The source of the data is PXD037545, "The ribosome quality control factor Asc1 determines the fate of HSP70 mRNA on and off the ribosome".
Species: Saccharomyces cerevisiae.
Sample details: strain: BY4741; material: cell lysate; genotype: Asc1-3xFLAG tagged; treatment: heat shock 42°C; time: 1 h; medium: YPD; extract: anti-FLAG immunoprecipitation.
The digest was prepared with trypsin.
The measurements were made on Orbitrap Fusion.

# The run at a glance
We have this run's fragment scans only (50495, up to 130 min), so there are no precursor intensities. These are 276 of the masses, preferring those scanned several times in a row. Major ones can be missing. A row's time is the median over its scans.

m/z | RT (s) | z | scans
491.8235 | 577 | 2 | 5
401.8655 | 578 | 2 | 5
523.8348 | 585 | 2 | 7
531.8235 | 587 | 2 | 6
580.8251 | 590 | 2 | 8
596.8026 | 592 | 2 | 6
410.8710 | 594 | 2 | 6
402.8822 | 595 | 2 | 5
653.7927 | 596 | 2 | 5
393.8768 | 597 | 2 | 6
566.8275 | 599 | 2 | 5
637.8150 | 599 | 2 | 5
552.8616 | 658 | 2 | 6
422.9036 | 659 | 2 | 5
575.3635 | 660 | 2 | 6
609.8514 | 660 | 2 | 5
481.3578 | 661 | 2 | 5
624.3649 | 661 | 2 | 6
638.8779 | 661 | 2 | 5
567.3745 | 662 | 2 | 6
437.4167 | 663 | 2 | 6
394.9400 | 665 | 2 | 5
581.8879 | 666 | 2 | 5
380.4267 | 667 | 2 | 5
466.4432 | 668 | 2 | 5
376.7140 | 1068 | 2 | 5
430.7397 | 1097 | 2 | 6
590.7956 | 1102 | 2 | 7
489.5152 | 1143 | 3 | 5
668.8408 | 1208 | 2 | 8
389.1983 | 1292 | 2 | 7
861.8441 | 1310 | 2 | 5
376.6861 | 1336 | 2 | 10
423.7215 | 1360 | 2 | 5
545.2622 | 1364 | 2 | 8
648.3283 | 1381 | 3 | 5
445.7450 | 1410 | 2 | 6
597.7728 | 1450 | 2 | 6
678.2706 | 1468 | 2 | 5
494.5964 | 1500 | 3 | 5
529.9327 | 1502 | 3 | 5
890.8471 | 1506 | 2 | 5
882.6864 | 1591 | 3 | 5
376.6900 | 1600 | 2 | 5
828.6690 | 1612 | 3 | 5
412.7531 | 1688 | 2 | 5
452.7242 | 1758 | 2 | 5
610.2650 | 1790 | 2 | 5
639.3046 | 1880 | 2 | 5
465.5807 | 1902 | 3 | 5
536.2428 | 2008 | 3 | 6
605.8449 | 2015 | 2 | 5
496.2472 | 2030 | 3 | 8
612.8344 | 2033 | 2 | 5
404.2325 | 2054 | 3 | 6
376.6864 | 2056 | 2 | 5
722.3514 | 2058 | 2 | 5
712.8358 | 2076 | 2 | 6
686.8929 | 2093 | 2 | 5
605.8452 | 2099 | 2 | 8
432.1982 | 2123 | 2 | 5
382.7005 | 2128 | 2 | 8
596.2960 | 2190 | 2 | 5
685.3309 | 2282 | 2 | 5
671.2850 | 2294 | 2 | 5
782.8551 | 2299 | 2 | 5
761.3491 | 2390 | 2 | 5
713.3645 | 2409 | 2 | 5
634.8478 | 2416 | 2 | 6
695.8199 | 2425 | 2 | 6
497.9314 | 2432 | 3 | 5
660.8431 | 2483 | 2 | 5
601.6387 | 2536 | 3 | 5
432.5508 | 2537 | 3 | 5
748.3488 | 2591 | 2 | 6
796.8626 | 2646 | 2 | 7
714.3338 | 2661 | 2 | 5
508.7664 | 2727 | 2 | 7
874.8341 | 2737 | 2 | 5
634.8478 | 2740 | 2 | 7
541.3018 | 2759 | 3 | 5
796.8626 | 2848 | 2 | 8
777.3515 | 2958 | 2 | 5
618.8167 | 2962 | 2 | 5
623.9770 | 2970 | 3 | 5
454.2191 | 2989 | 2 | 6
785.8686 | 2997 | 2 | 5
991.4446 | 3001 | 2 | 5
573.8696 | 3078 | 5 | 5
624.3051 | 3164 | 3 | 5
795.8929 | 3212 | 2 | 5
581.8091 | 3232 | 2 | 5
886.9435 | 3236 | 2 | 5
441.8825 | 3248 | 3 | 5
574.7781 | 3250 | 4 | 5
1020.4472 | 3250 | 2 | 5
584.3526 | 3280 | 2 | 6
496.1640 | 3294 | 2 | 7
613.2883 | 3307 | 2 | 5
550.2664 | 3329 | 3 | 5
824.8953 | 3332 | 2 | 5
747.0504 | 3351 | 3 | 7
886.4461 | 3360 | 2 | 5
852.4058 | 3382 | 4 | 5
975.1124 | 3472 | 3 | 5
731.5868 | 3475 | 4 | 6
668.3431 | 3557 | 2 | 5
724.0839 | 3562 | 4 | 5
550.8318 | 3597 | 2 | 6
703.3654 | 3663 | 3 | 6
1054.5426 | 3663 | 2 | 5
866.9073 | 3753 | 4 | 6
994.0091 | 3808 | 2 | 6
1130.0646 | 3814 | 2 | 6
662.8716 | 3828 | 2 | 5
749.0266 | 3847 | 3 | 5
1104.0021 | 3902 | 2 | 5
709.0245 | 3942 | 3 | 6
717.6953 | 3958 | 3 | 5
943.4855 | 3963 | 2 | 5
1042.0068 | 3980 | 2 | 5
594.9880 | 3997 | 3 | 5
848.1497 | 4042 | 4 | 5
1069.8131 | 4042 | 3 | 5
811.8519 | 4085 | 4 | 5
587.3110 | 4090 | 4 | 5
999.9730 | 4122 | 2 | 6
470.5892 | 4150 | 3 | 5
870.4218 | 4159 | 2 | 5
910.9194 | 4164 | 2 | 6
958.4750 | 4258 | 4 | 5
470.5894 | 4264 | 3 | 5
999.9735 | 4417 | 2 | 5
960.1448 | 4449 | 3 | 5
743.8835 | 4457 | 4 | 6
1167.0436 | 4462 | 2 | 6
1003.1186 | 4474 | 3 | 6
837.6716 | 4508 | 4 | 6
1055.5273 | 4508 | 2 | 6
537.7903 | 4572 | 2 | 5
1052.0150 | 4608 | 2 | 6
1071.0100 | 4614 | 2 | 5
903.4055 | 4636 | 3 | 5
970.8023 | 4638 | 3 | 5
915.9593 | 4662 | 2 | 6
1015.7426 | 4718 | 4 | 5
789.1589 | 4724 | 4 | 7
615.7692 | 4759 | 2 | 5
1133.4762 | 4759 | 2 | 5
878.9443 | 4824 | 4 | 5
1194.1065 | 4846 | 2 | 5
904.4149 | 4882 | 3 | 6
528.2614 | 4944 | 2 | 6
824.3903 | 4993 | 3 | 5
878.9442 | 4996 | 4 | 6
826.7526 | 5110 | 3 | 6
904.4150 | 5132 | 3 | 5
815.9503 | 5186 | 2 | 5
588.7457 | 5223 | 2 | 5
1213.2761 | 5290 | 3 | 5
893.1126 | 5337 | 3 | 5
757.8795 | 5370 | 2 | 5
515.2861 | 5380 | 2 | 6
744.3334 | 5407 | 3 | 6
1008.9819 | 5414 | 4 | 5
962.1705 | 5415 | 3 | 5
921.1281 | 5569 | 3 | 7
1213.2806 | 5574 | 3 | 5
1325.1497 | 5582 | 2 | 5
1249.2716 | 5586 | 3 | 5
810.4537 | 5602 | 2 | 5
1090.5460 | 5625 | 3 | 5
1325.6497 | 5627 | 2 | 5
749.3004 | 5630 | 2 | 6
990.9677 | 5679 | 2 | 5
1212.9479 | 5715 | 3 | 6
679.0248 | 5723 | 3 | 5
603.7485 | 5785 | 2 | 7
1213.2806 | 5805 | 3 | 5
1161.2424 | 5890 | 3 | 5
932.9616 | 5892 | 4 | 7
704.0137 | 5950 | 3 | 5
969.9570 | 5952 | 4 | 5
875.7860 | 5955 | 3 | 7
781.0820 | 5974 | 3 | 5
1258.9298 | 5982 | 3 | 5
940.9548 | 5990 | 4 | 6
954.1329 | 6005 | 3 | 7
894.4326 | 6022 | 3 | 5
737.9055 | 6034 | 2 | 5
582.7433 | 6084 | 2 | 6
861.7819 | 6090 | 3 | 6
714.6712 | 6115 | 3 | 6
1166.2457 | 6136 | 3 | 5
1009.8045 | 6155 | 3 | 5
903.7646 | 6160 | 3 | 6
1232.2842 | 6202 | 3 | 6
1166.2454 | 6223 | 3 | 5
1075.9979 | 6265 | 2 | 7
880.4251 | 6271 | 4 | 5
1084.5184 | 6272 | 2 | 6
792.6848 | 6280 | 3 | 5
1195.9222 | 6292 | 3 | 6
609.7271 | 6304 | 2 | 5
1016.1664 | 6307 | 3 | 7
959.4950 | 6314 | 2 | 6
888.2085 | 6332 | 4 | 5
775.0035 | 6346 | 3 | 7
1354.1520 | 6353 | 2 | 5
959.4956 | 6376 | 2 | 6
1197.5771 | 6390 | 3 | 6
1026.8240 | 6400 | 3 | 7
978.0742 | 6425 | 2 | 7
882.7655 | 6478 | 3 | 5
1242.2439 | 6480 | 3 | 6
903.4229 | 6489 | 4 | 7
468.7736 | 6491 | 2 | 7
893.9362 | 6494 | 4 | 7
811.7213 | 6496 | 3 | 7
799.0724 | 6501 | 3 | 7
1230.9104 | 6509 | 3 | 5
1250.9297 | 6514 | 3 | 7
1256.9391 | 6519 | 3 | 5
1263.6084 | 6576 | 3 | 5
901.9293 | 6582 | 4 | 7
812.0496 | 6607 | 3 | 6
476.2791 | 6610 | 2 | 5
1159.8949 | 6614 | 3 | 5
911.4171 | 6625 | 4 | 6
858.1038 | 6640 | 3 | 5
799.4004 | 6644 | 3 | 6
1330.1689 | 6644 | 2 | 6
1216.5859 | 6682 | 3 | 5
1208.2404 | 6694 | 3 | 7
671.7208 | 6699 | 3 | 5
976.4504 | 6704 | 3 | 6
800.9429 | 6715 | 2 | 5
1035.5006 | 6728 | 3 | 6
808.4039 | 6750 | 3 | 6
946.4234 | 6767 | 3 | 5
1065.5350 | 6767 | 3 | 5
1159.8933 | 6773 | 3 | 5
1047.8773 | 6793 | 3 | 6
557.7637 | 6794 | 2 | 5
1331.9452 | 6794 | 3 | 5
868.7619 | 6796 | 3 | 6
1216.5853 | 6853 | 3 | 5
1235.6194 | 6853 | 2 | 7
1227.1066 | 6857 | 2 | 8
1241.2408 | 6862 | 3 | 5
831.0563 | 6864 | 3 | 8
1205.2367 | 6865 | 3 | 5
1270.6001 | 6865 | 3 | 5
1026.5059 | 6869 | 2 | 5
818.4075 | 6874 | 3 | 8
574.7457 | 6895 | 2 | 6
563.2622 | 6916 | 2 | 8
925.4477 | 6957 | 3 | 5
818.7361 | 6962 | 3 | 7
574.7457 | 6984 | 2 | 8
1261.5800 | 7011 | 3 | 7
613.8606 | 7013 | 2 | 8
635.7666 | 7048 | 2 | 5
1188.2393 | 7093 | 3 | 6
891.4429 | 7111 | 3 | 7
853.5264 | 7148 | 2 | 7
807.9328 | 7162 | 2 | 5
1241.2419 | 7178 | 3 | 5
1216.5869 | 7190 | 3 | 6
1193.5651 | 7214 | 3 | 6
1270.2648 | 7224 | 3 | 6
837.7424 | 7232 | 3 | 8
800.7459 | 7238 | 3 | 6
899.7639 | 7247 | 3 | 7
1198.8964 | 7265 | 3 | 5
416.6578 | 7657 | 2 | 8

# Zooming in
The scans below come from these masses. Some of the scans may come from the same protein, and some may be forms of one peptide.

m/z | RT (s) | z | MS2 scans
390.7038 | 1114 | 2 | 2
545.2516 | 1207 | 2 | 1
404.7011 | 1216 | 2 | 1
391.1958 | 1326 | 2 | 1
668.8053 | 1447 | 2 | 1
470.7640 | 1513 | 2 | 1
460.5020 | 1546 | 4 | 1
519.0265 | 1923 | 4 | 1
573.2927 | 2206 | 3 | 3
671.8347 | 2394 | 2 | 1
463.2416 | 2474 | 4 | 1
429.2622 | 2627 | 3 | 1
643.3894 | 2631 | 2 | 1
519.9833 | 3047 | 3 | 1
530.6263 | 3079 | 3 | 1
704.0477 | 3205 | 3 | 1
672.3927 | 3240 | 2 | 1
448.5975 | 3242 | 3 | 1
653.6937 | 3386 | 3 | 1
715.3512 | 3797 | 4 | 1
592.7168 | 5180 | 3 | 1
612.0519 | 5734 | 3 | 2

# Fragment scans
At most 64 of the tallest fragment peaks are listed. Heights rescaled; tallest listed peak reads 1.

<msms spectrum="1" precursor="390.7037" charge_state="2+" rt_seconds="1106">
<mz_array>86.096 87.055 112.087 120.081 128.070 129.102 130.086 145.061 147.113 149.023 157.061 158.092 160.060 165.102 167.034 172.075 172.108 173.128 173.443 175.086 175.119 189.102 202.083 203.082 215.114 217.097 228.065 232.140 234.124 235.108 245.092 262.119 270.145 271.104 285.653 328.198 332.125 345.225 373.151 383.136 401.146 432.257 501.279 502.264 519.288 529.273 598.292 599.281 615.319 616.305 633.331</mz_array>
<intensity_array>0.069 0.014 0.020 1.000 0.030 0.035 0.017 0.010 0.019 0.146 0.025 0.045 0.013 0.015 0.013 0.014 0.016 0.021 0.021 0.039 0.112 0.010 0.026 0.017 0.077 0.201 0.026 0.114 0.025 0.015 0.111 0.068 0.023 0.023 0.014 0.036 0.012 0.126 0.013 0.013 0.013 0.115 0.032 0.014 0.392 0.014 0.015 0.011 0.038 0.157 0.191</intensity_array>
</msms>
Peaks accounted for: 175.119 = y1 +R | 232.140 = y2 +G | 345.225 = y3 +I | 432.257 = y4 +S | 519.288 = y5 +S | 633.331 = y6 +N | 262.119 = b2 +FN | 158.092 = y1-NH3 | 215.114 = y2-NH3 | 328.198 = y3-NH3 | 501.279 = y5-H2O | 502.264 = y5-NH3 | 615.319 = y6-H2O | 616.305 = y6-NH3 | 245.092 = b2-NH3 | 332.125 = b3-NH3 | 234.124 = a2 | 202.083 = int NS | 86.096 = Imm-L/I | 87.055 = Imm-N | 112.087 = Imm-R-NH3 | 120.081 = Imm-F
Possible sequences: {"FNSSIGR": "99%"}
From: Large ribosomal subunit protein uL22A (RPL17A, P05740) (or a close relative)

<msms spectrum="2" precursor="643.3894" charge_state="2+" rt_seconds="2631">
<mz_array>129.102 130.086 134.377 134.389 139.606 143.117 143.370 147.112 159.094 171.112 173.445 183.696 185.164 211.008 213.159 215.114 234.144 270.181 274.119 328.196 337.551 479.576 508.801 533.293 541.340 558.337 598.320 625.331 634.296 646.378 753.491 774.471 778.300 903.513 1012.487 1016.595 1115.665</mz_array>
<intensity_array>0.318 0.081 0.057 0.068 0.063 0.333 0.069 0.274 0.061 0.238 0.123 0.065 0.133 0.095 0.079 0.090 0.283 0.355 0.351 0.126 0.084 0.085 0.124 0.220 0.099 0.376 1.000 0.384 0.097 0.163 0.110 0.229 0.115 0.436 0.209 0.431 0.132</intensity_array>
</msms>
Peaks accounted for: 147.112 = y1 +K | 234.144 = y2 +S | 533.293 = y5 +GIE | 646.378 = y6 +L | 774.471 = y7 +K | 903.513 = y8 +E | 1016.595 = y9 +L | 508.801 = y9²⁺ | 1115.665 = y10 +V | 558.337 = y10²⁺ | 171.112 = b2 +GI | 270.181 = b3 +V | 753.491 = b7 | 129.102 = y1-H2O | 130.086 = y1-NH3 | 143.117 = a2 | 185.164 = int IV-CO | 213.159 = int IV
Possible sequences: {"GIVLEKLGIESK": "99%"}
From: Small ribosomal subunit protein uS12A (RPS23A, P0CX29)

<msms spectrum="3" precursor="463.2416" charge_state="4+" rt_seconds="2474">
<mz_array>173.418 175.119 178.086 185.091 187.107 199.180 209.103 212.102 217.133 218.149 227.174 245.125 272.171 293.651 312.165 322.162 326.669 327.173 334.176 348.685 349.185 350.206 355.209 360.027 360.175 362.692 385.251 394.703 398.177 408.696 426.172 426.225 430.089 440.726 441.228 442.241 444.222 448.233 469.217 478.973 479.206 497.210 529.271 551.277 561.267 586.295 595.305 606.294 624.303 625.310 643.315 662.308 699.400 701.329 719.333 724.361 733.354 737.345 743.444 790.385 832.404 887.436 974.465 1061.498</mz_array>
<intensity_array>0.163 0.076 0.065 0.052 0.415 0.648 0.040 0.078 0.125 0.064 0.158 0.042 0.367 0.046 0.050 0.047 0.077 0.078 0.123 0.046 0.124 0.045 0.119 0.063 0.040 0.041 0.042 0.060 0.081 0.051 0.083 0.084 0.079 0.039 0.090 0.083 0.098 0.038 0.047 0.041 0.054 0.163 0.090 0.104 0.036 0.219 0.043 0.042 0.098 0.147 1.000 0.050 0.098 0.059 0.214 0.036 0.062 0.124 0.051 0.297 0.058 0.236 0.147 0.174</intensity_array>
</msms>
Peaks accounted for: 218.149 = y2 +AK | 355.209 = y3 +H | 442.241 = y4 +S | 529.271 = y5 +S | 586.295 = y6 +G | 293.651 = y6²⁺ | 643.315 = y7 +G | 322.162 = y7²⁺ | 790.385 = y8 +F | 887.436 = y9 +P | 444.222 = y9²⁺ | 974.465 = y10 +S | 1061.498 = y11 +S | 624.303 = y12²⁺ +K[Carboxymethyl] | 733.354 = y14²⁺ +AF | 227.174 = b2 +LL | 625.310 = y7-H2O | 724.361 = y14-H2O²⁺ | 199.180 = a2 | 185.091 = int SP | 209.103 = int HA | 334.176 = int FK[Carboxymethyl]
Possible sequences: {"LLGTAFK[Carboxymethyl]SSPFGGSSHAK": "70%"}
From: Small ribosomal subunit protein uS12A (RPS23A, P0CX29), if the peptide is right

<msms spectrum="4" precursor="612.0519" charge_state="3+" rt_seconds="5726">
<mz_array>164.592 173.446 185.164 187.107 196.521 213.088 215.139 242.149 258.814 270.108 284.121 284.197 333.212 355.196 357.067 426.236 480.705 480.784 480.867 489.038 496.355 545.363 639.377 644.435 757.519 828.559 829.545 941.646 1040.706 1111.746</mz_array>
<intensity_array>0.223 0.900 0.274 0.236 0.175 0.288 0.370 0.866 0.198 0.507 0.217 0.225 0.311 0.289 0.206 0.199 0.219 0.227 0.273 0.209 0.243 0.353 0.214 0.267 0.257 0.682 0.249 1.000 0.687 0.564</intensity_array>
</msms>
Peaks accounted for: 333.212 = y2 +K[Carboxymethyl]K | 545.363 = y4 +IV | 644.435 = y5 +V | 757.519 = y6 +L | 828.559 = y7 +A | 941.646 = y8 +L | 1040.706 = y9 +V | 1111.746 = y10 +A | 242.149 = b3 +GAI | 213.088 = int PD | 270.108 = int GPD | 284.197 = int AIV
Possible sequences: {"GAIVGPDLAVLALVIVK[Carboxymethyl]K": "55%", "GAIVGPDLAVLALVIVKK[Carboxymethyl]": "15%"}
From: Small ribosomal subunit protein eS6A (RPS6A, P0CX37), if the peptide is right

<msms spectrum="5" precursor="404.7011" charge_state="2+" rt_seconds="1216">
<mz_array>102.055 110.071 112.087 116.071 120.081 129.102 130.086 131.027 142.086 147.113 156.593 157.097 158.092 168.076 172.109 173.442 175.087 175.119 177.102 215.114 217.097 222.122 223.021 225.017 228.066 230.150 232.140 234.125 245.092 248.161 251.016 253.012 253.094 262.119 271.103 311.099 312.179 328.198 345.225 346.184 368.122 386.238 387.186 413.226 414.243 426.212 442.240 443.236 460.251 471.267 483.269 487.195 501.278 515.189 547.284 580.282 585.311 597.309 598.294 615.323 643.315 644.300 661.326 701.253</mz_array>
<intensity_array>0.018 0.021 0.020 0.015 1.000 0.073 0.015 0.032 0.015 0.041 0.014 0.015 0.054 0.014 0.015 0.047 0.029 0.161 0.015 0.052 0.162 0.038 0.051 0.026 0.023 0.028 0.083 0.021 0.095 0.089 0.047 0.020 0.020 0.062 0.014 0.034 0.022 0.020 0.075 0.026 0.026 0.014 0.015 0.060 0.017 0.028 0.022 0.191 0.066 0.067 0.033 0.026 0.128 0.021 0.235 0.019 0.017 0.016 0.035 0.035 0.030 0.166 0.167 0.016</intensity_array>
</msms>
Relative to scan 1, the neutral mass is about 27.99 Da heavier. Shared peaks include that scan's b2, y1, y2 and y3. Moved by the same mass: scan 1's y4 to 460.251, y5 to 547.284, y6 to 661.326.
Peaks accounted for: 175.119 = y1 +R | 232.140 = y2 +G | 345.225 = y3 +I | 460.251 = y4 +S[Formyl] | 547.284 = y5 +S | 661.326 = y6 +N | 262.119 = b2 +FN | 158.092 = y1-NH3 | 215.114 = y2-NH3 | 328.198 = y3-NH3 | 442.240 = y4-H2O | 643.315 = y6-H2O | 644.300 = y6-NH3 | 245.092 = b2-NH3 | 234.125 = a2 | 112.087 = Imm-R-NH3 | 120.081 = Imm-F
Possible sequences: {"FNSS[Formyl]IGR": "90%"}
From: Large ribosomal subunit protein uL22A (RPL17A, P05740) (or a close relative)

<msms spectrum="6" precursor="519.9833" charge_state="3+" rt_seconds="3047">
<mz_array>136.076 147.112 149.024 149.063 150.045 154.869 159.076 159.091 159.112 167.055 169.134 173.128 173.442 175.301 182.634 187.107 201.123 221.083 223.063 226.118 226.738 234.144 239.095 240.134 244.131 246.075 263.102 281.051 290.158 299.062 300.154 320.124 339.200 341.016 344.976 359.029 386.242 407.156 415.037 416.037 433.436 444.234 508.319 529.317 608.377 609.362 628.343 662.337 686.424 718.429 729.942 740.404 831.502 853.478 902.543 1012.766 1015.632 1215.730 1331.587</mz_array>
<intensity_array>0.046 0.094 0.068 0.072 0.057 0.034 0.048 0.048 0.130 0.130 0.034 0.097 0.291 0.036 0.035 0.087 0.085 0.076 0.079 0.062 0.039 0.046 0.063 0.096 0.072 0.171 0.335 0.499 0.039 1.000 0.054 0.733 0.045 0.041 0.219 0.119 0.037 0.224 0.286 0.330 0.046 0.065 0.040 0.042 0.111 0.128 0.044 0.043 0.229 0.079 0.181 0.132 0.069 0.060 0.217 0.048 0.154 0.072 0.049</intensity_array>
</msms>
Peaks accounted for: 147.112 = y1 +K | 718.429 = y5 | 831.502 = y6 +L | 902.543 = y7 +A | 1015.632 = y8 +L | 508.319 = y8²⁺ | 1215.730 = y10 +SL | 608.377 = y10²⁺ | 686.424 = y12²⁺ +GV | 729.942 = y13²⁺ +S | 187.107 = b2 +VS | 244.131 = b3 +G | 386.242 = y3-H2O | 226.118 = b3-H2O | 159.112 = a2 | 159.091 = Imm-W
Possible sequences: {"VSGVSLLALWKEKK": "99%"}
From: Small ribosomal subunit protein uS12A (RPS23A, P0CX29)

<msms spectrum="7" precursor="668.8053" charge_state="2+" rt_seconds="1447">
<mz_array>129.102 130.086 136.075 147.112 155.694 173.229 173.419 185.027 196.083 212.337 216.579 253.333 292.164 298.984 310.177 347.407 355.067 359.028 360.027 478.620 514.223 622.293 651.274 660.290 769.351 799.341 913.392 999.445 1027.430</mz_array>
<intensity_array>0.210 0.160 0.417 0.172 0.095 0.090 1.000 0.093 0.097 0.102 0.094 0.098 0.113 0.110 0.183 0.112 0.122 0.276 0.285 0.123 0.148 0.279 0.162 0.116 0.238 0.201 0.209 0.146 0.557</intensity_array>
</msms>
Peaks accounted for: 147.112 = y1 +K | 310.177 = y2 +Y | 799.341 = b6 | 913.392 = b7 +N | 1027.430 = b8 +N | 514.223 = b8²⁺ | 129.102 = y1-H2O | 130.086 = y1-NH3 | 292.164 = y2-H2O | 660.290 = parent-NH3²⁺ | 136.075 = Imm-Y
Possible sequences: {"[Formyl]-NNRWAENNYK": "35%"}
From: Small ribosomal subunit protein uS12A (RPS23A, P0CX29), if the peptide is right

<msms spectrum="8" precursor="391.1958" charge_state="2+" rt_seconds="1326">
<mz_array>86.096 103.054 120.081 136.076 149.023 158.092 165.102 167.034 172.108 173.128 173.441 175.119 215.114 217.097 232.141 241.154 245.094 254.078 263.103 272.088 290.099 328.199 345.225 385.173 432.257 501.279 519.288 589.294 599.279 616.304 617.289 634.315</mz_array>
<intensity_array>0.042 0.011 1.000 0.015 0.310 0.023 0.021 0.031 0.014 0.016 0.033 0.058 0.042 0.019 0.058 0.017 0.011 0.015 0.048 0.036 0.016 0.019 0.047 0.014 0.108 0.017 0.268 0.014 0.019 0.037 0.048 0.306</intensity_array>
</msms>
Compared with scan 1, the neutral mass is about 0.98 Da heavier. Shared peaks include that scan's y1, y2, y3, y4 and y5. Moved by the same mass: that scan's b2 to 263.103, y6 to 634.315.
Peaks accounted for: 175.119 = y1 +R | 232.141 = y2 +G | 345.225 = y3 +I | 432.257 = y4 +S | 519.288 = y5 +S | 634.315 = y6 +N[Deamidated] | 263.103 = b2 +FN[Deamidated] | 158.092 = y1-NH3 | 215.114 = y2-NH3 | 328.199 = y3-NH3 | 501.279 = y5-H2O | 616.304 = y6-H2O | 617.289 = y6-NH3 | 245.094 = b2-H2O | 272.088 = int N[Deamidated]SS-H2O | 290.099 = int N[Deamidated]SS | 86.096 = Imm-L/I | 120.081 = Imm-F
Possible sequences: {"FN[Deamidated]SSIGR": "99%"}
From: Large ribosomal subunit protein uL22A (RPL17A, P05740) (or a close relative)

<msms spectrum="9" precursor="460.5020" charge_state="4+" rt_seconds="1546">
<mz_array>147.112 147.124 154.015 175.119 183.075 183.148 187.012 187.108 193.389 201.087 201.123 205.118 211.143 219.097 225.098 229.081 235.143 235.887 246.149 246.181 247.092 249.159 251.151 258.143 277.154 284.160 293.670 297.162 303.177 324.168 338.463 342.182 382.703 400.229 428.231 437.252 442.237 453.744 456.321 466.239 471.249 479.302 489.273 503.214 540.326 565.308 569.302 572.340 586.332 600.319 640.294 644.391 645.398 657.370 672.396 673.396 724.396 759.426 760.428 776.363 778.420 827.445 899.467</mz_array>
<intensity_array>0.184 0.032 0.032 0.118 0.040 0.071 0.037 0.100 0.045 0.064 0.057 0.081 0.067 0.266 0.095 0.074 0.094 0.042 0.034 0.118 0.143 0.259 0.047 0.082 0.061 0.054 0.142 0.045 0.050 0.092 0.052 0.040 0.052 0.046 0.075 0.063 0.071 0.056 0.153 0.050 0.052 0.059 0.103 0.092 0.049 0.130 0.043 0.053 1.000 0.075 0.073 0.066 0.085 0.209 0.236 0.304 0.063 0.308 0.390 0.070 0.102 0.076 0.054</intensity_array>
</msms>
Peaks accounted for: 175.119 = y1 +R | 303.177 = y2 +Q | 489.273 = y3 +K[Carboxymethyl] | 586.332 = y4 +P | 293.670 = y4²⁺ | 657.370 = y5 +A | 899.467 = y7 +NQ | 277.154 = b2 +LY | 600.319 = b5 +VSH | 569.302 = y4-NH3 | 249.159 = a2 | 324.168 = int VSH | 437.252 = int VSHI | 466.239 = int SHIQ
Possible sequences: {"LYVSHIQVNQAPK[Carboxymethyl]QR": "75%"}
From: Large ribosomal subunit protein uL22A (RPL17A, P05740) (or a close relative), if the peptide is right

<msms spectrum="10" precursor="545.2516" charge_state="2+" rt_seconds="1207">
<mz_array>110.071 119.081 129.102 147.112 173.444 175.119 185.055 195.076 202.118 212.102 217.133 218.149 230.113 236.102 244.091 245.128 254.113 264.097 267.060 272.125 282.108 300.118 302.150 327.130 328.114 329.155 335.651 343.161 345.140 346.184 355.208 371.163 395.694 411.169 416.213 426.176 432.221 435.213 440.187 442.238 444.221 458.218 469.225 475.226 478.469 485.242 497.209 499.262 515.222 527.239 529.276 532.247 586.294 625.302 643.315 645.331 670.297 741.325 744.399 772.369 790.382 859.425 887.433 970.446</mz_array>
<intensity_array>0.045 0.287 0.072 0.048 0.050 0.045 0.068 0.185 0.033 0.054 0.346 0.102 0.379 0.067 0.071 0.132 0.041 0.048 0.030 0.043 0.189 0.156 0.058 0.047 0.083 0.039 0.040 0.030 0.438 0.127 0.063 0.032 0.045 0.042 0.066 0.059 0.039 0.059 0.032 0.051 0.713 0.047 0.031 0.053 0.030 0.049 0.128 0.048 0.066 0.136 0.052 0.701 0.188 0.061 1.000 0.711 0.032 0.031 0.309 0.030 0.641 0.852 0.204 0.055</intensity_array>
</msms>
Peaks accounted for: 147.112 = y1 +K | 218.149 = y2 +A | 355.208 = y3 +H | 442.238 = y4 +S | 529.276 = y5 +S | 586.294 = y6 +G | 643.315 = y7 +G | 790.382 = y8 +F | 395.694 = y8²⁺ | 887.433 = y9 +P | 444.221 = y9²⁺ | 300.118 = b3 +[Formyl]-SSP | 129.102 = y1-H2O | 625.302 = y7-H2O | 772.369 = y8-H2O | 435.213 = y9-H2O²⁺ | 185.055 = b2-H2O | 282.108 = b3-H2O | 272.125 = a3 | 302.150 = int PFG | 110.071 = Imm-H
Possible sequences: {"[Formyl]-SSPFGGSSHAK": "35%", "S[Formyl]SPFGGSSHAK": "25%", "SS[Formyl]PFGGSSHAK": "25%"}
From: Small ribosomal subunit protein uS12A (RPS23A, P0CX29)

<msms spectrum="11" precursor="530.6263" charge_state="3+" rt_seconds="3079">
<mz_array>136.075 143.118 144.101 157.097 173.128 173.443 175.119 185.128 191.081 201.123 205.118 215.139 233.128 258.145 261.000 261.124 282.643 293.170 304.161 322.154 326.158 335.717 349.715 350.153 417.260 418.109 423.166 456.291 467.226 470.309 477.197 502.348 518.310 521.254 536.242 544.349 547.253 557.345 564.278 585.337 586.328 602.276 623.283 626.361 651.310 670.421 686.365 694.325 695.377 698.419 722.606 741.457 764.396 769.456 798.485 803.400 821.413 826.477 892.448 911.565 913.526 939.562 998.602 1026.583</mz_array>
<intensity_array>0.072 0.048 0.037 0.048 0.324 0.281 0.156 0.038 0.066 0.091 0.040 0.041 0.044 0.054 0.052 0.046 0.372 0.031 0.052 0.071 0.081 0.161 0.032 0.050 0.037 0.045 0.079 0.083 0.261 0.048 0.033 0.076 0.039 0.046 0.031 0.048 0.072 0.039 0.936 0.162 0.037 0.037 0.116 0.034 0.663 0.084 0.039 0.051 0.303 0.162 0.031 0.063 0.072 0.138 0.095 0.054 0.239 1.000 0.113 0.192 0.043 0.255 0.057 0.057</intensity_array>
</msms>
Peaks accounted for: 175.119 = y1 +R | 304.161 = y2 +E | 467.226 = y3 +Y | 564.278 = y4 +P | 282.643 = y4²⁺ | 651.310 = y5 +S | 326.158 = y5²⁺ | 764.396 = y6 +L | 821.413 = y7 +G | 892.448 = y8 +A | 695.377 = y12²⁺ | 201.123 = b2 +SL | 456.291 = b4 +VR | 585.337 = b5 +E | 293.170 = b5²⁺ | 698.419 = b6 +I | 349.715 = b6²⁺ | 769.456 = b7 +A | 826.477 = b8 +G | 939.562 = b9 +L | 547.253 = y4-NH3 | 803.400 = y7-H2O | 173.128 = a2 | 670.421 = a6 | 741.457 = a7 | 798.485 = a8 | 911.565 = a9 | 185.128 = int IA | 233.128 = int PY-CO | 258.145 = int GLS | 261.124 = int PY | 477.197 = int SPYE | 136.075 = Imm-Y
Possible sequences: {"SLVREIAGLSPYER": "99%"}
From: Large ribosomal subunit protein eL36A (RPL36A, P05745) (or a close relative)

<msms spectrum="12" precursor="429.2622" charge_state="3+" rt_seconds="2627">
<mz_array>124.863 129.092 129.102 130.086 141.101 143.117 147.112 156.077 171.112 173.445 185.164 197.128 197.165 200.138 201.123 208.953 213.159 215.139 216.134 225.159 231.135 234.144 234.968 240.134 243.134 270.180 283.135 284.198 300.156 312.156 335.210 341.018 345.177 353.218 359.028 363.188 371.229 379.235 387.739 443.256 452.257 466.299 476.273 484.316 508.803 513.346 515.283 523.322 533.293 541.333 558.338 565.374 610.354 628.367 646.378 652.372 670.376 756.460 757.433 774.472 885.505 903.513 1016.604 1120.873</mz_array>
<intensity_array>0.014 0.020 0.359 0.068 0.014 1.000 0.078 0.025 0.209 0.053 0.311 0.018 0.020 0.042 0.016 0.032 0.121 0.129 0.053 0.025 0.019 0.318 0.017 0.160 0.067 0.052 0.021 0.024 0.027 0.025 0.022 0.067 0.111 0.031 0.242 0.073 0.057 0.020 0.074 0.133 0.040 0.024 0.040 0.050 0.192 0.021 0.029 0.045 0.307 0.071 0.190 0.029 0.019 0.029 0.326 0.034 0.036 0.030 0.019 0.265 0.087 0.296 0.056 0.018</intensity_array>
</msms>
The same neutral mass as scan 2, at another charge and at about the same time. Shared peaks include scan 2's y2, y5, y6, y7, y8, y9, y9²⁺ and y10²⁺.
Peaks accounted for: 147.112 = y1 +K | 234.144 = y2 +S | 363.188 = y3 +E | 476.273 = y4 +I | 533.293 = y5 +G | 646.378 = y6 +L | 774.472 = y7 +K | 387.739 = y7²⁺ | 903.513 = y8 +E | 452.257 = y8²⁺ | 1016.604 = y9 +L | 508.803 = y9²⁺ | 558.338 = y10²⁺ +V | 171.112 = b2 +GI | 270.180 = b3 +V | 129.102 = y1-H2O | 130.086 = y1-NH3 | 216.134 = y2-H2O | 345.177 = y3-H2O | 515.283 = y5-H2O | 628.367 = y6-H2O | 756.460 = y7-H2O | 885.505 = y8-H2O | 443.256 = y8-H2O²⁺ | 143.117 = a2 | 185.164 = int IV-CO | 213.159 = int IV | 215.139 = int LE-CO | 243.134 = int LE | 284.198 = int LGI | 300.156 = int GIE | 353.218 = int LEK-H2O | 371.229 = int LEK | 484.316 = int LEKL
Possible sequences: {"GIVLEKLGIESK": "99%"}
From: Small ribosomal subunit protein uS12A (RPS23A, P0CX29)

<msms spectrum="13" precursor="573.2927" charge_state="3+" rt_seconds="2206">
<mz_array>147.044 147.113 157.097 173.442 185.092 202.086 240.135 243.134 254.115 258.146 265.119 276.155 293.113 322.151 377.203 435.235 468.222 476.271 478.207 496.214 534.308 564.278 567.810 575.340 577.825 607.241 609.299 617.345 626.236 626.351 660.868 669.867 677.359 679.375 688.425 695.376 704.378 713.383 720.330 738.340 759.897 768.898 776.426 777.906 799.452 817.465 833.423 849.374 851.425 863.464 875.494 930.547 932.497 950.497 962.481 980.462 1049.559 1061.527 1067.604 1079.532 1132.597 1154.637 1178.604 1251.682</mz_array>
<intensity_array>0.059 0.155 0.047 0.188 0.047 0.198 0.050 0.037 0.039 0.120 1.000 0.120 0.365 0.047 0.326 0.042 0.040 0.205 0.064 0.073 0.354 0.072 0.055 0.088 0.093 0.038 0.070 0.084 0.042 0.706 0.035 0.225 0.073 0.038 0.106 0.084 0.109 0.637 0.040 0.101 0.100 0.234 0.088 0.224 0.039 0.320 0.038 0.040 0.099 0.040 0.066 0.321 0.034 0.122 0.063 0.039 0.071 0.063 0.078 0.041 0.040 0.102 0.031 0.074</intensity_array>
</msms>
Peaks accounted for: 147.113 = y1 +K | 276.155 = y2 +E | 377.203 = y3 +T | 476.271 = y4 +V | 575.340 = y5 +V | 688.425 = y6 +L | 817.465 = y7 +E | 930.547 = y8 +I | 1067.604 = y9 +H | 534.308 = y9²⁺ | 1154.637 = y10 +S | 577.825 = y10²⁺ | 626.351 = y11²⁺ +P | 669.867 = y12²⁺ +S | 713.383 = y13²⁺ +S | 777.906 = y14²⁺ +E | 293.113 = b2 +YE | 258.146 = y2-H2O | 799.452 = y7-H2O | 617.345 = y11-H2O²⁺ | 660.868 = y12-H2O²⁺ | 704.378 = y13-H2O²⁺ | 768.898 = y14-H2O²⁺ | 265.119 = a2 | 157.097 = int SP-CO | 185.092 = int SP | 243.134 = int IE | 322.151 = int PSH | 435.235 = int PSHI | 564.278 = int PSHIE | 677.359 = int PSHIEL
Possible sequences: {"YESSPSHIELVVTEK": "99%"}
From: Large ribosomal subunit protein uL22A (RPL17A, P05740) (or a close relative)

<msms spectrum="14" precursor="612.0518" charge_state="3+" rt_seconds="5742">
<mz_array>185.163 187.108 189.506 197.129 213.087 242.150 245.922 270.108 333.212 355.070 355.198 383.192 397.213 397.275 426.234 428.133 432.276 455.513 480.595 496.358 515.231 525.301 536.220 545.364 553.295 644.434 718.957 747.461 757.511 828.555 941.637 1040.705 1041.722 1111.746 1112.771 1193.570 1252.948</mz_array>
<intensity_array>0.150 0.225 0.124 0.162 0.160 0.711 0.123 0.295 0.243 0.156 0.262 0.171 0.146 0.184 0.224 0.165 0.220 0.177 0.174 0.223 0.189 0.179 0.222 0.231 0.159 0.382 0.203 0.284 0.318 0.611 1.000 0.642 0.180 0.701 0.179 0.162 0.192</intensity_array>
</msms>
Peaks accounted for: 333.212 = y2 +K[Carboxymethyl]K | 432.276 = y3 +V | 545.364 = y4 +I | 644.434 = y5 +V | 757.511 = y6 +L | 828.555 = y7 +A | 941.637 = y8 +L | 1040.705 = y9 +V | 1111.746 = y10 +A | 718.957 = y13²⁺ +PDL | 747.461 = y14²⁺ +G | 242.150 = b3 +GAI | 213.087 = int PD | 270.108 = int GPD | 383.192 = int GPDL
Possible sequences: {"GAIVGPDLAVLALVIVK[Carboxymethyl]K": "65%", "GAIVGPDLAVLALVIVKK[Carboxymethyl]": "5%"}
From: Small ribosomal subunit protein eS6A (RPS6A, P0CX37), if the peptide is right

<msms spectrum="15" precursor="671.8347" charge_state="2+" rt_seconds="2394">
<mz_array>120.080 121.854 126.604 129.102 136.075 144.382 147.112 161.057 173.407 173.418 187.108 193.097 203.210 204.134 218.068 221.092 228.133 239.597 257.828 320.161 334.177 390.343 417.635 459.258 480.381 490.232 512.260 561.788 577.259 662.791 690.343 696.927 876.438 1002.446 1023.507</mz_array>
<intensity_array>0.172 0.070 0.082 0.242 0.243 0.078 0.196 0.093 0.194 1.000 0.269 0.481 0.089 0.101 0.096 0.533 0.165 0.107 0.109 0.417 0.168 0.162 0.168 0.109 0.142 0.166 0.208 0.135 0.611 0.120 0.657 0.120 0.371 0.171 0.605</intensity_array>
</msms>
Peaks accounted for: 147.112 = y1 +K | 490.232 = y5 | 577.259 = y6 +S | 690.343 = y7 +I | 876.438 = y8 +K[Carboxymethyl] | 1023.507 = y9 +F | 512.260 = y9²⁺ | 561.788 = y10²⁺ +V | 221.092 = b2 +GY | 320.161 = b3 +V | 129.102 = y1-H2O | 193.097 = a2 | 334.177 = int FK[Carboxymethyl] | 120.080 = Imm-F | 136.075 = Imm-Y
Possible sequences: {"GYVFK[Carboxymethyl]ISGGNDK": "75%"}
From: Small ribosomal subunit protein eS6A (RPS6A, P0CX37), if the peptide is right

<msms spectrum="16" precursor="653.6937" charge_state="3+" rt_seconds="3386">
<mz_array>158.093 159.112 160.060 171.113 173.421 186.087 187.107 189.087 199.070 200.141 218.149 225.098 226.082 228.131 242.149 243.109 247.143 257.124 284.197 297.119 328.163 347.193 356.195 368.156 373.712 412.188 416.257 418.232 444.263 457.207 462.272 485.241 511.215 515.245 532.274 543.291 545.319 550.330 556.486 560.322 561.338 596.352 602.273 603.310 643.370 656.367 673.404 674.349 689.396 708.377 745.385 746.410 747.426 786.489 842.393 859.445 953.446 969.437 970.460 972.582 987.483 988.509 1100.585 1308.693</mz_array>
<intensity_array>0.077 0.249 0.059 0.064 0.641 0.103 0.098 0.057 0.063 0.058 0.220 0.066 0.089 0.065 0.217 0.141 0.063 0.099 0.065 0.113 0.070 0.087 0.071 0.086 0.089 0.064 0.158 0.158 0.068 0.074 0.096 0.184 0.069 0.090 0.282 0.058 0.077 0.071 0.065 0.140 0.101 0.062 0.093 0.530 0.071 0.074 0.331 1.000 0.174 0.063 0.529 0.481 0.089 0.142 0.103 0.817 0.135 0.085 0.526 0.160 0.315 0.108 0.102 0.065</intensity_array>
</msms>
Peaks accounted for: 218.149 = y2 +AK | 347.193 = y3 +E | 418.232 = y4 +A | 532.274 = y5 +N | 603.310 = y6 +A | 674.349 = y7 +A | 745.385 = y8 +A | 987.483 = y10 +QN | 1100.585 = y11 +L | 187.107 = b2 +SV | 462.272 = b4 +KF | 561.338 = b5 +V | 689.396 = b6 +Q | 746.410 = b7 +G | 373.712 = b7²⁺ | 972.582 = b9 +LL | 643.370 = b12²⁺ +QNA | 200.141 = y2-H2O | 515.245 = y5-NH3 | 842.393 = y9-NH3 | 970.460 = y10-NH3 | 485.241 = y10-H2O²⁺ | 444.263 = b4-H2O | 159.112 = a2 | 158.093 = int QG-CO | 171.113 = int GL | 186.087 = int QG | 242.149 = int LQ | 243.109 = int QN | 247.143 = int FV | 257.124 = int NAA | 284.197 = int GLL | 328.163 = int NAAA | 356.195 = int LQN
Possible sequences: {"SVKFVQGLLQNAAANAEAK": "99%"}
From: Large ribosomal subunit protein uL22A (RPL17A, P05740) (or a close relative)

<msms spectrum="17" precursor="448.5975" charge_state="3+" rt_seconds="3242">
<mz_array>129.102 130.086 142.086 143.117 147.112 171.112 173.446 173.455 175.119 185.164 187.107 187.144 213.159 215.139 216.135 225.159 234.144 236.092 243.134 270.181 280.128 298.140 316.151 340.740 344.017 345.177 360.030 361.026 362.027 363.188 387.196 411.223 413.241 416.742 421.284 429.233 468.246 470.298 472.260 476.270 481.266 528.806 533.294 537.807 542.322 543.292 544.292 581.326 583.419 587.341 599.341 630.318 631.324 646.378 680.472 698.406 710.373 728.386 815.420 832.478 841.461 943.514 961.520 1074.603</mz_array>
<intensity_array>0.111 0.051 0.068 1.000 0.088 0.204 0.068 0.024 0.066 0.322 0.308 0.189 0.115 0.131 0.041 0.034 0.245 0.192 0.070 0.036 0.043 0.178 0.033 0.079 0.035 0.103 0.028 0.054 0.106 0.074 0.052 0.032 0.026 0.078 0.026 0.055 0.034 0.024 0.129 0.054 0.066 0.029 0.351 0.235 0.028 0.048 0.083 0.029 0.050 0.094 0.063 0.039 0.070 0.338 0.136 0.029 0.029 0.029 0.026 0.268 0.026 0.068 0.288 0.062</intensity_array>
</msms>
Relative to scan 12, the neutral mass is about 58.01 Da heavier. Shared peaks include scan 12's b2, b3, y1, y2, y3, y4, y5 and y6. Shifted by that mass, divided by the ion's charge: scan 12's y7 to 832.478, y7²⁺ to 416.742, y8 to 961.520, y8²⁺ to 481.266, y9 to 1074.603.
Peaks accounted for: 147.112 = y1 +K | 234.144 = y2 +S | 363.188 = y3 +E | 476.270 = y4 +I | 533.294 = y5 +G | 646.378 = y6 +L | 832.478 = y7 +K[Carboxymethyl] | 416.742 = y7²⁺ | 961.520 = y8 +E | 481.266 = y8²⁺ | 1074.603 = y9 +L | 537.807 = y9²⁺ | 587.341 = y10²⁺ +V | 171.112 = b2 +GI | 270.181 = b3 +V | 698.406 = b6 +LEK[Carboxymethyl] | 599.341 = b11²⁺ | 129.102 = y1-H2O | 130.086 = y1-NH3 | 216.135 = y2-H2O | 345.177 = y3-H2O | 943.514 = y8-H2O | 472.260 = y8-H2O²⁺ | 143.117 = a2 | 185.164 = int IV-CO | 213.159 = int IV | 215.139 = int LE-CO | 243.134 = int LE | 298.140 = int EK[Carboxymethyl]-H2O | 316.151 = int EK[Carboxymethyl] | 411.223 = int LEK[Carboxymethyl]-H2O | 413.241 = int LGIE | 429.233 = int LEK[Carboxymethyl] | 470.298 = int K[Carboxymethyl]LGI | 542.322 = int LEK[Carboxymethyl]L
Possible sequences: {"GIVLEK[Carboxymethyl]LGIESK": "75%"}
From: Small ribosomal subunit protein uS12A (RPS23A, P0CX29), if the peptide is right

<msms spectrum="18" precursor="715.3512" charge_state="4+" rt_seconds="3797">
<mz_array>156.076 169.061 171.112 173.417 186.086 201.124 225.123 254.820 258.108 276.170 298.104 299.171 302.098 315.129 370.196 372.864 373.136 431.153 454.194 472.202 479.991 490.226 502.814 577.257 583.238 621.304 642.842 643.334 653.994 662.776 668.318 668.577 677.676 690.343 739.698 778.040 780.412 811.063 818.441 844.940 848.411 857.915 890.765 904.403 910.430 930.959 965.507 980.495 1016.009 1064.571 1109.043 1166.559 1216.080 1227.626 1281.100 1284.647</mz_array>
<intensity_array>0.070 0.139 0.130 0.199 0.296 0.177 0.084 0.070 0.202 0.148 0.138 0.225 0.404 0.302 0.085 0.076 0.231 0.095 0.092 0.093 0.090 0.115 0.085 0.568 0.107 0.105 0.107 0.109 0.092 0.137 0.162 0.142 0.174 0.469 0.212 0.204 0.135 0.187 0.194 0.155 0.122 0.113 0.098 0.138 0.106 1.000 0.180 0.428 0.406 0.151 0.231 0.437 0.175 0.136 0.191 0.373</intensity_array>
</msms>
Peaks accounted for: 490.226 = y5 | 577.257 = y6 +S | 690.343 = y7 +I | 818.441 = y8 +K | 965.507 = y9 +F | 1064.571 = y10 +V | 1227.626 = y11 +Y | 1284.647 = y12 +G | 780.412 = y14²⁺ +FK | 844.940 = y15²⁺ +E | 930.959 = y17²⁺ +GD | 980.495 = y18²⁺ +V | 653.994 = y18³⁺ | 1016.009 = y19²⁺ +A | 677.676 = y19³⁺ | 1109.043 = y21²⁺ +GE | 739.698 = y21³⁺ | 1166.559 = y22²⁺ +D | 778.040 = y22³⁺ | 1216.080 = y23²⁺ +V | 811.063 = y23³⁺ | 171.112 = b2 +IG | 299.171 = b3 +Q | 186.086 = int GQ | 201.124 = int IS | 258.108 = int QE | 276.170 = int FK | 302.098 = int DGE | 315.129 = int GQE | 373.136 = int DGEA | 472.202 = int QEVD
Possible sequences: {"IGQEVDGEAVGDEFKGYVFKISGGNDK": "99%"}
From: Small ribosomal subunit protein eS6A (RPS6A, P0CX37)

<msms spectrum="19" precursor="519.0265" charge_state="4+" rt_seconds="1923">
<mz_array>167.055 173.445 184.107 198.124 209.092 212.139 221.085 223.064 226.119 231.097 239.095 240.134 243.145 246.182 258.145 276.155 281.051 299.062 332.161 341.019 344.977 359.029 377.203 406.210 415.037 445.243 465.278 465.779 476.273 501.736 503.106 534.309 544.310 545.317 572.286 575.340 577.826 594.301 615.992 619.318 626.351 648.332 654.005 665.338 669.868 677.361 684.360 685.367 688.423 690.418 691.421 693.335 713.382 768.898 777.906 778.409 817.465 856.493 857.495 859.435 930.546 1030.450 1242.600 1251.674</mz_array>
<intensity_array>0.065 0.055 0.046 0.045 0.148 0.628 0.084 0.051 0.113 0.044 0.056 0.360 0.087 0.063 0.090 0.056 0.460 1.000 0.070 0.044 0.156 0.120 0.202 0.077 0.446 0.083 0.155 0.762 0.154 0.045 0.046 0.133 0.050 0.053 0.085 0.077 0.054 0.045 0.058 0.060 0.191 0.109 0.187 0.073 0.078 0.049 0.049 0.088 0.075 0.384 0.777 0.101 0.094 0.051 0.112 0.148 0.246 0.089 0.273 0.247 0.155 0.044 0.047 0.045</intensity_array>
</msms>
Compared with scan 13, the neutral mass is about 355.22 Da heavier. The peaks in common include scan 13's y7, y8, y9²⁺, y10²⁺, y11²⁺, y12²⁺, y13²⁺ and y14²⁺. Shifted by that mass: that scan's b2 to 648.332 (b5 here).
Peaks accounted for: 276.155 = y2 +EK | 377.203 = y3 +T | 476.273 = y4 +V | 575.340 = y5 +V | 688.423 = y6 +L | 817.465 = y7 +E | 930.546 = y8 +I | 465.779 = y8²⁺ | 534.309 = y9²⁺ +H | 577.826 = y10²⁺ +S | 626.351 = y11²⁺ +P | 669.868 = y12²⁺ +S | 713.382 = y13²⁺ +S | 777.906 = y14²⁺ +E | 859.435 = y15²⁺ +Y | 615.992 = y16³⁺ +K | 654.005 = y17³⁺ +N | 648.332 = b5 | 693.335 = b12²⁺ | 258.145 = y2-H2O | 768.898 = y14-H2O²⁺ | 406.210 = int NKY | 677.361 = int PSHIEL | 778.409 = y14²⁺ 13C
Possible sequences: {"INKYESSPSHIELVVTEK": "99%"}
From: Large ribosomal subunit protein uL22A (RPL17A, P05740) (or a close relative)

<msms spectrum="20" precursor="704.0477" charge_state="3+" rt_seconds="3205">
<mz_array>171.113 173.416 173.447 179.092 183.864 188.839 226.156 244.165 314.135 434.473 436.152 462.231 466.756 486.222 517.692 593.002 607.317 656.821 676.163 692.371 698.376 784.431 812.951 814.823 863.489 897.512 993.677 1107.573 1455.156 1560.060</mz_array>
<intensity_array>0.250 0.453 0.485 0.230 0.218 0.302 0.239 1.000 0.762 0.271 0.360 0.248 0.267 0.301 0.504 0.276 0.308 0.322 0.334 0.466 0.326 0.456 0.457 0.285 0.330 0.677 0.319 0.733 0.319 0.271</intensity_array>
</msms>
Peaks accounted for: 244.165 = y2 +PK | 784.431 = y7 | 897.512 = y8 +I | 692.371 = y12²⁺ | 812.951 = y14²⁺ +KL | 863.489 = y15²⁺ +T | 314.135 = b3 +[Formyl]-GLD | 486.222 = b5 +AT | 607.317 = b11²⁺ | 226.156 = y2-H2O | 171.113 = a2 | 698.376 = parent-NH3³⁺
Possible sequences: {"[Formyl]-GLDATKLYVSHIQVNQAPK": "35%"}
From: Large ribosomal subunit protein uL22A (RPL17A, P05740) (or a close relative), if the peptide is right

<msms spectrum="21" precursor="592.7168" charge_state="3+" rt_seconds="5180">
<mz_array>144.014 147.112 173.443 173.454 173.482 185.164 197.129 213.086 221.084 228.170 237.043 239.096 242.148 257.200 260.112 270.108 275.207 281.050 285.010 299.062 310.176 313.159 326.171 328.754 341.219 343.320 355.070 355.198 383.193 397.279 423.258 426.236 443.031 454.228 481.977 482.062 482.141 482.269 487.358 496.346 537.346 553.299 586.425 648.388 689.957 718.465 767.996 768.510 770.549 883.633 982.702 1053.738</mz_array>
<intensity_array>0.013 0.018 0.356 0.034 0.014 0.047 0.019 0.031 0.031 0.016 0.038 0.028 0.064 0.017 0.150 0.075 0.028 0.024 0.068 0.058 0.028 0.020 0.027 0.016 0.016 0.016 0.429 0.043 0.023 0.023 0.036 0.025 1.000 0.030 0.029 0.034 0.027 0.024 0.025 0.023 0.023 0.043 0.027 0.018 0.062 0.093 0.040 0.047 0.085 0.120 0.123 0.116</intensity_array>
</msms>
Peaks accounted for: 147.112 = y1 +K | 275.207 = y2 +K | 487.358 = y4 +IV | 586.425 = y5 +V | 770.549 = y7 +AL | 883.633 = y8 +L | 982.702 = y9 +V | 1053.738 = y10 +A | 689.957 = y13²⁺ +PDL | 718.465 = y14²⁺ +G | 767.996 = y15²⁺ +V | 242.148 = b3 +GAI | 341.219 = b4 +V | 270.108 = int GPD | 326.171 = int PDL | 383.193 = int GPDL | 397.279 = int LAVL
Possible sequences: {"GAIVGPDLAVLALVIVKK": "99%"}
From: Small ribosomal subunit protein eS6A (RPS6A, P0CX37)

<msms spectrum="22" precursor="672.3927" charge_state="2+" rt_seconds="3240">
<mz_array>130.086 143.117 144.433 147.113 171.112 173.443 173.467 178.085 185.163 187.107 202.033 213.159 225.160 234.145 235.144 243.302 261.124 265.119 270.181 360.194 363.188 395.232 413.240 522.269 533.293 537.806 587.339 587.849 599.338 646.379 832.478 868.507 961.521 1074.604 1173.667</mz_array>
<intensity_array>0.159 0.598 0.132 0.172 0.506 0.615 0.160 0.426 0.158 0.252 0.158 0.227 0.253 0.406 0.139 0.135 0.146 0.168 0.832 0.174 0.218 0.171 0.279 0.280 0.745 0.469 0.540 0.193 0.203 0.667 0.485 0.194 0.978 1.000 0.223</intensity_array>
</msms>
Against scan 12, this peptide measures about 58.01 Da heavier. Recurring here: scan 12's b2, b3, y1, y2, y3, y5 and y6. Shifted by that mass, divided by the ion's charge: scan 12's y7 to 832.478, y8 to 961.521, y9 to 1074.604, y9²⁺ to 537.806, y10²⁺ to 587.339.
Peaks accounted for: 147.113 = y1 +K | 234.145 = y2 +S | 363.188 = y3 +E | 533.293 = y5 +GI | 646.379 = y6 +L | 832.478 = y7 +K[Carboxymethyl] | 961.521 = y8 +E | 1074.604 = y9 +L | 537.806 = y9²⁺ | 1173.667 = y10 +V | 587.339 = y10²⁺ | 171.112 = b2 +GI | 270.181 = b3 +V | 868.507 = b8 | 599.338 = b11²⁺ +IES | 130.086 = y1-NH3 | 143.117 = a2 | 185.163 = int IV-CO | 213.159 = int IV | 413.240 = int LGIE
Possible sequences: {"GIVLEK[Carboxymethyl]LGIESK": "75%"}
From: Small ribosomal subunit protein uS12A (RPS23A, P0CX29), if the peptide is right

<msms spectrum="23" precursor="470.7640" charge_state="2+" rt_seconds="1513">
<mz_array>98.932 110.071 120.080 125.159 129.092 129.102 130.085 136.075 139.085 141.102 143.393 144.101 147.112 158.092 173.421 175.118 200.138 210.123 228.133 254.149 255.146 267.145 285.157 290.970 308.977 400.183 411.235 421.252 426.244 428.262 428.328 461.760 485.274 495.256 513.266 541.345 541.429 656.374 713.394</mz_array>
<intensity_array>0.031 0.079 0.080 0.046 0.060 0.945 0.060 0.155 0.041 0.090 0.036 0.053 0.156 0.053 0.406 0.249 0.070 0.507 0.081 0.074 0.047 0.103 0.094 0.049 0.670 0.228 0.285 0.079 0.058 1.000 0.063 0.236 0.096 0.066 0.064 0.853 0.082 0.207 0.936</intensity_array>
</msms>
Peaks accounted for: 175.118 = y1 +R | 428.262 = y4 +PGV | 541.345 = y5 +I | 656.374 = y6 +D | 713.394 = y7 +G | 421.252 = y8²⁺ +K | 228.133 = b2 +[Formyl]-AK | 285.157 = b3 +G | 400.183 = b4 +D | 513.266 = b5 +I | 158.092 = y1-NH3 | 411.235 = y4-NH3 | 210.123 = b2-H2O | 267.145 = b3-H2O | 495.256 = b5-H2O | 200.138 = a2 | 485.274 = a5 | 461.760 = parent-H2O²⁺ | 254.149 = int PGV
Possible sequences: {"[Formyl]-AKGDIPGVR": "90%"}
From: Small ribosomal subunit protein uS12A (RPS23A, P0CX29)

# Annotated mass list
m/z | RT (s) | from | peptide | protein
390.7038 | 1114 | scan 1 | FNSSIGR | RPL17A (or a close relative)
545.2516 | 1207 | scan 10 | [Formyl]-SSPFGGSSHAK (site uncertain) | RPS23A
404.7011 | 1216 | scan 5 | FNSS[Formyl]IGR | RPL17A (or a close relative)
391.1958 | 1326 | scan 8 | FN[Deamidated]SSIGR | RPL17A (or a close relative)
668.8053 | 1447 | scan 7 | [Formyl]-NNRWAENNYK (only a guess) | RPS23A, if the peptide is right
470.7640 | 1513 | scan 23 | [Formyl]-AKGDIPGVR | RPS23A
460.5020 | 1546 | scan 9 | LYVSHIQVNQAPK[Carboxymethyl]QR (uncertain) | RPL17A (or a close relative), if the peptide is right
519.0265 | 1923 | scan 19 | INKYESSPSHIELVVTEK | RPL17A (or a close relative)
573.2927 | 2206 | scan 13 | YESSPSHIELVVTEK | RPL17A (or a close relative)
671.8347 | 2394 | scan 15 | GYVFK[Carboxymethyl]ISGGNDK (uncertain) | RPS6A, if the peptide is right
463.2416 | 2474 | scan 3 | LLGTAFK[Carboxymethyl]SSPFGGSSHAK (uncertain) | RPS23A, if the peptide is right
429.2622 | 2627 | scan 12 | GIVLEKLGIESK | RPS23A
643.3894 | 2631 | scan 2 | GIVLEKLGIESK | RPS23A
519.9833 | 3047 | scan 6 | VSGVSLLALWKEKK | RPS23A
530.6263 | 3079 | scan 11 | SLVREIAGLSPYER | RPL36A (or a close relative)
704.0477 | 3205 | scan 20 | [Formyl]-GLDATKLYVSHIQVNQAPK (only a guess) | RPL17A (or a close relative), if the peptide is right
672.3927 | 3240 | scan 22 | GIVLEK[Carboxymethyl]LGIESK (uncertain) | RPS23A, if the peptide is right
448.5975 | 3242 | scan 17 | GIVLEK[Carboxymethyl]LGIESK (uncertain) | RPS23A, if the peptide is right
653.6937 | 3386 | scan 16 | SVKFVQGLLQNAAANAEAK | RPL17A (or a close relative)
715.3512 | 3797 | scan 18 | IGQEVDGEAVGDEFKGYVFKISGGNDK | RPS6A
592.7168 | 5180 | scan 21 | GAIVGPDLAVLALVIVKK | RPS6A
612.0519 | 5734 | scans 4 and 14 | GAIVGPDLAVLALVIVK[Carboxymethyl]K (uncertain) | RPS6A, if the peptide is right

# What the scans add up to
- Scans 1, 5, 8, 13, 16 and 19: 4 peptides of Large ribosomal subunit protein uL22A (RPL17A, P05740). These scans cover residues 63-69, 87-105 and 136-153 of its 184 residues. Each could also come from a close relative. Scans 9 and 20 may belong here too.
- Scans 2, 6, 10, 12 and 23: 4 peptides of Small ribosomal subunit protein uS12A (RPS23A, P0CX29). These scans cover residues 40-62, 113-121 and 127-140 of its 145 residues. Scans 3, 7, 17 and 22 may belong here too.
- Scans 18 and 21: 2 peptides of Small ribosomal subunit protein eS6A (RPS6A, P0CX37). These scans cover residues 32-58 and 99-116 of its 236 residues. Scans 4, 14 and 15 may belong here too.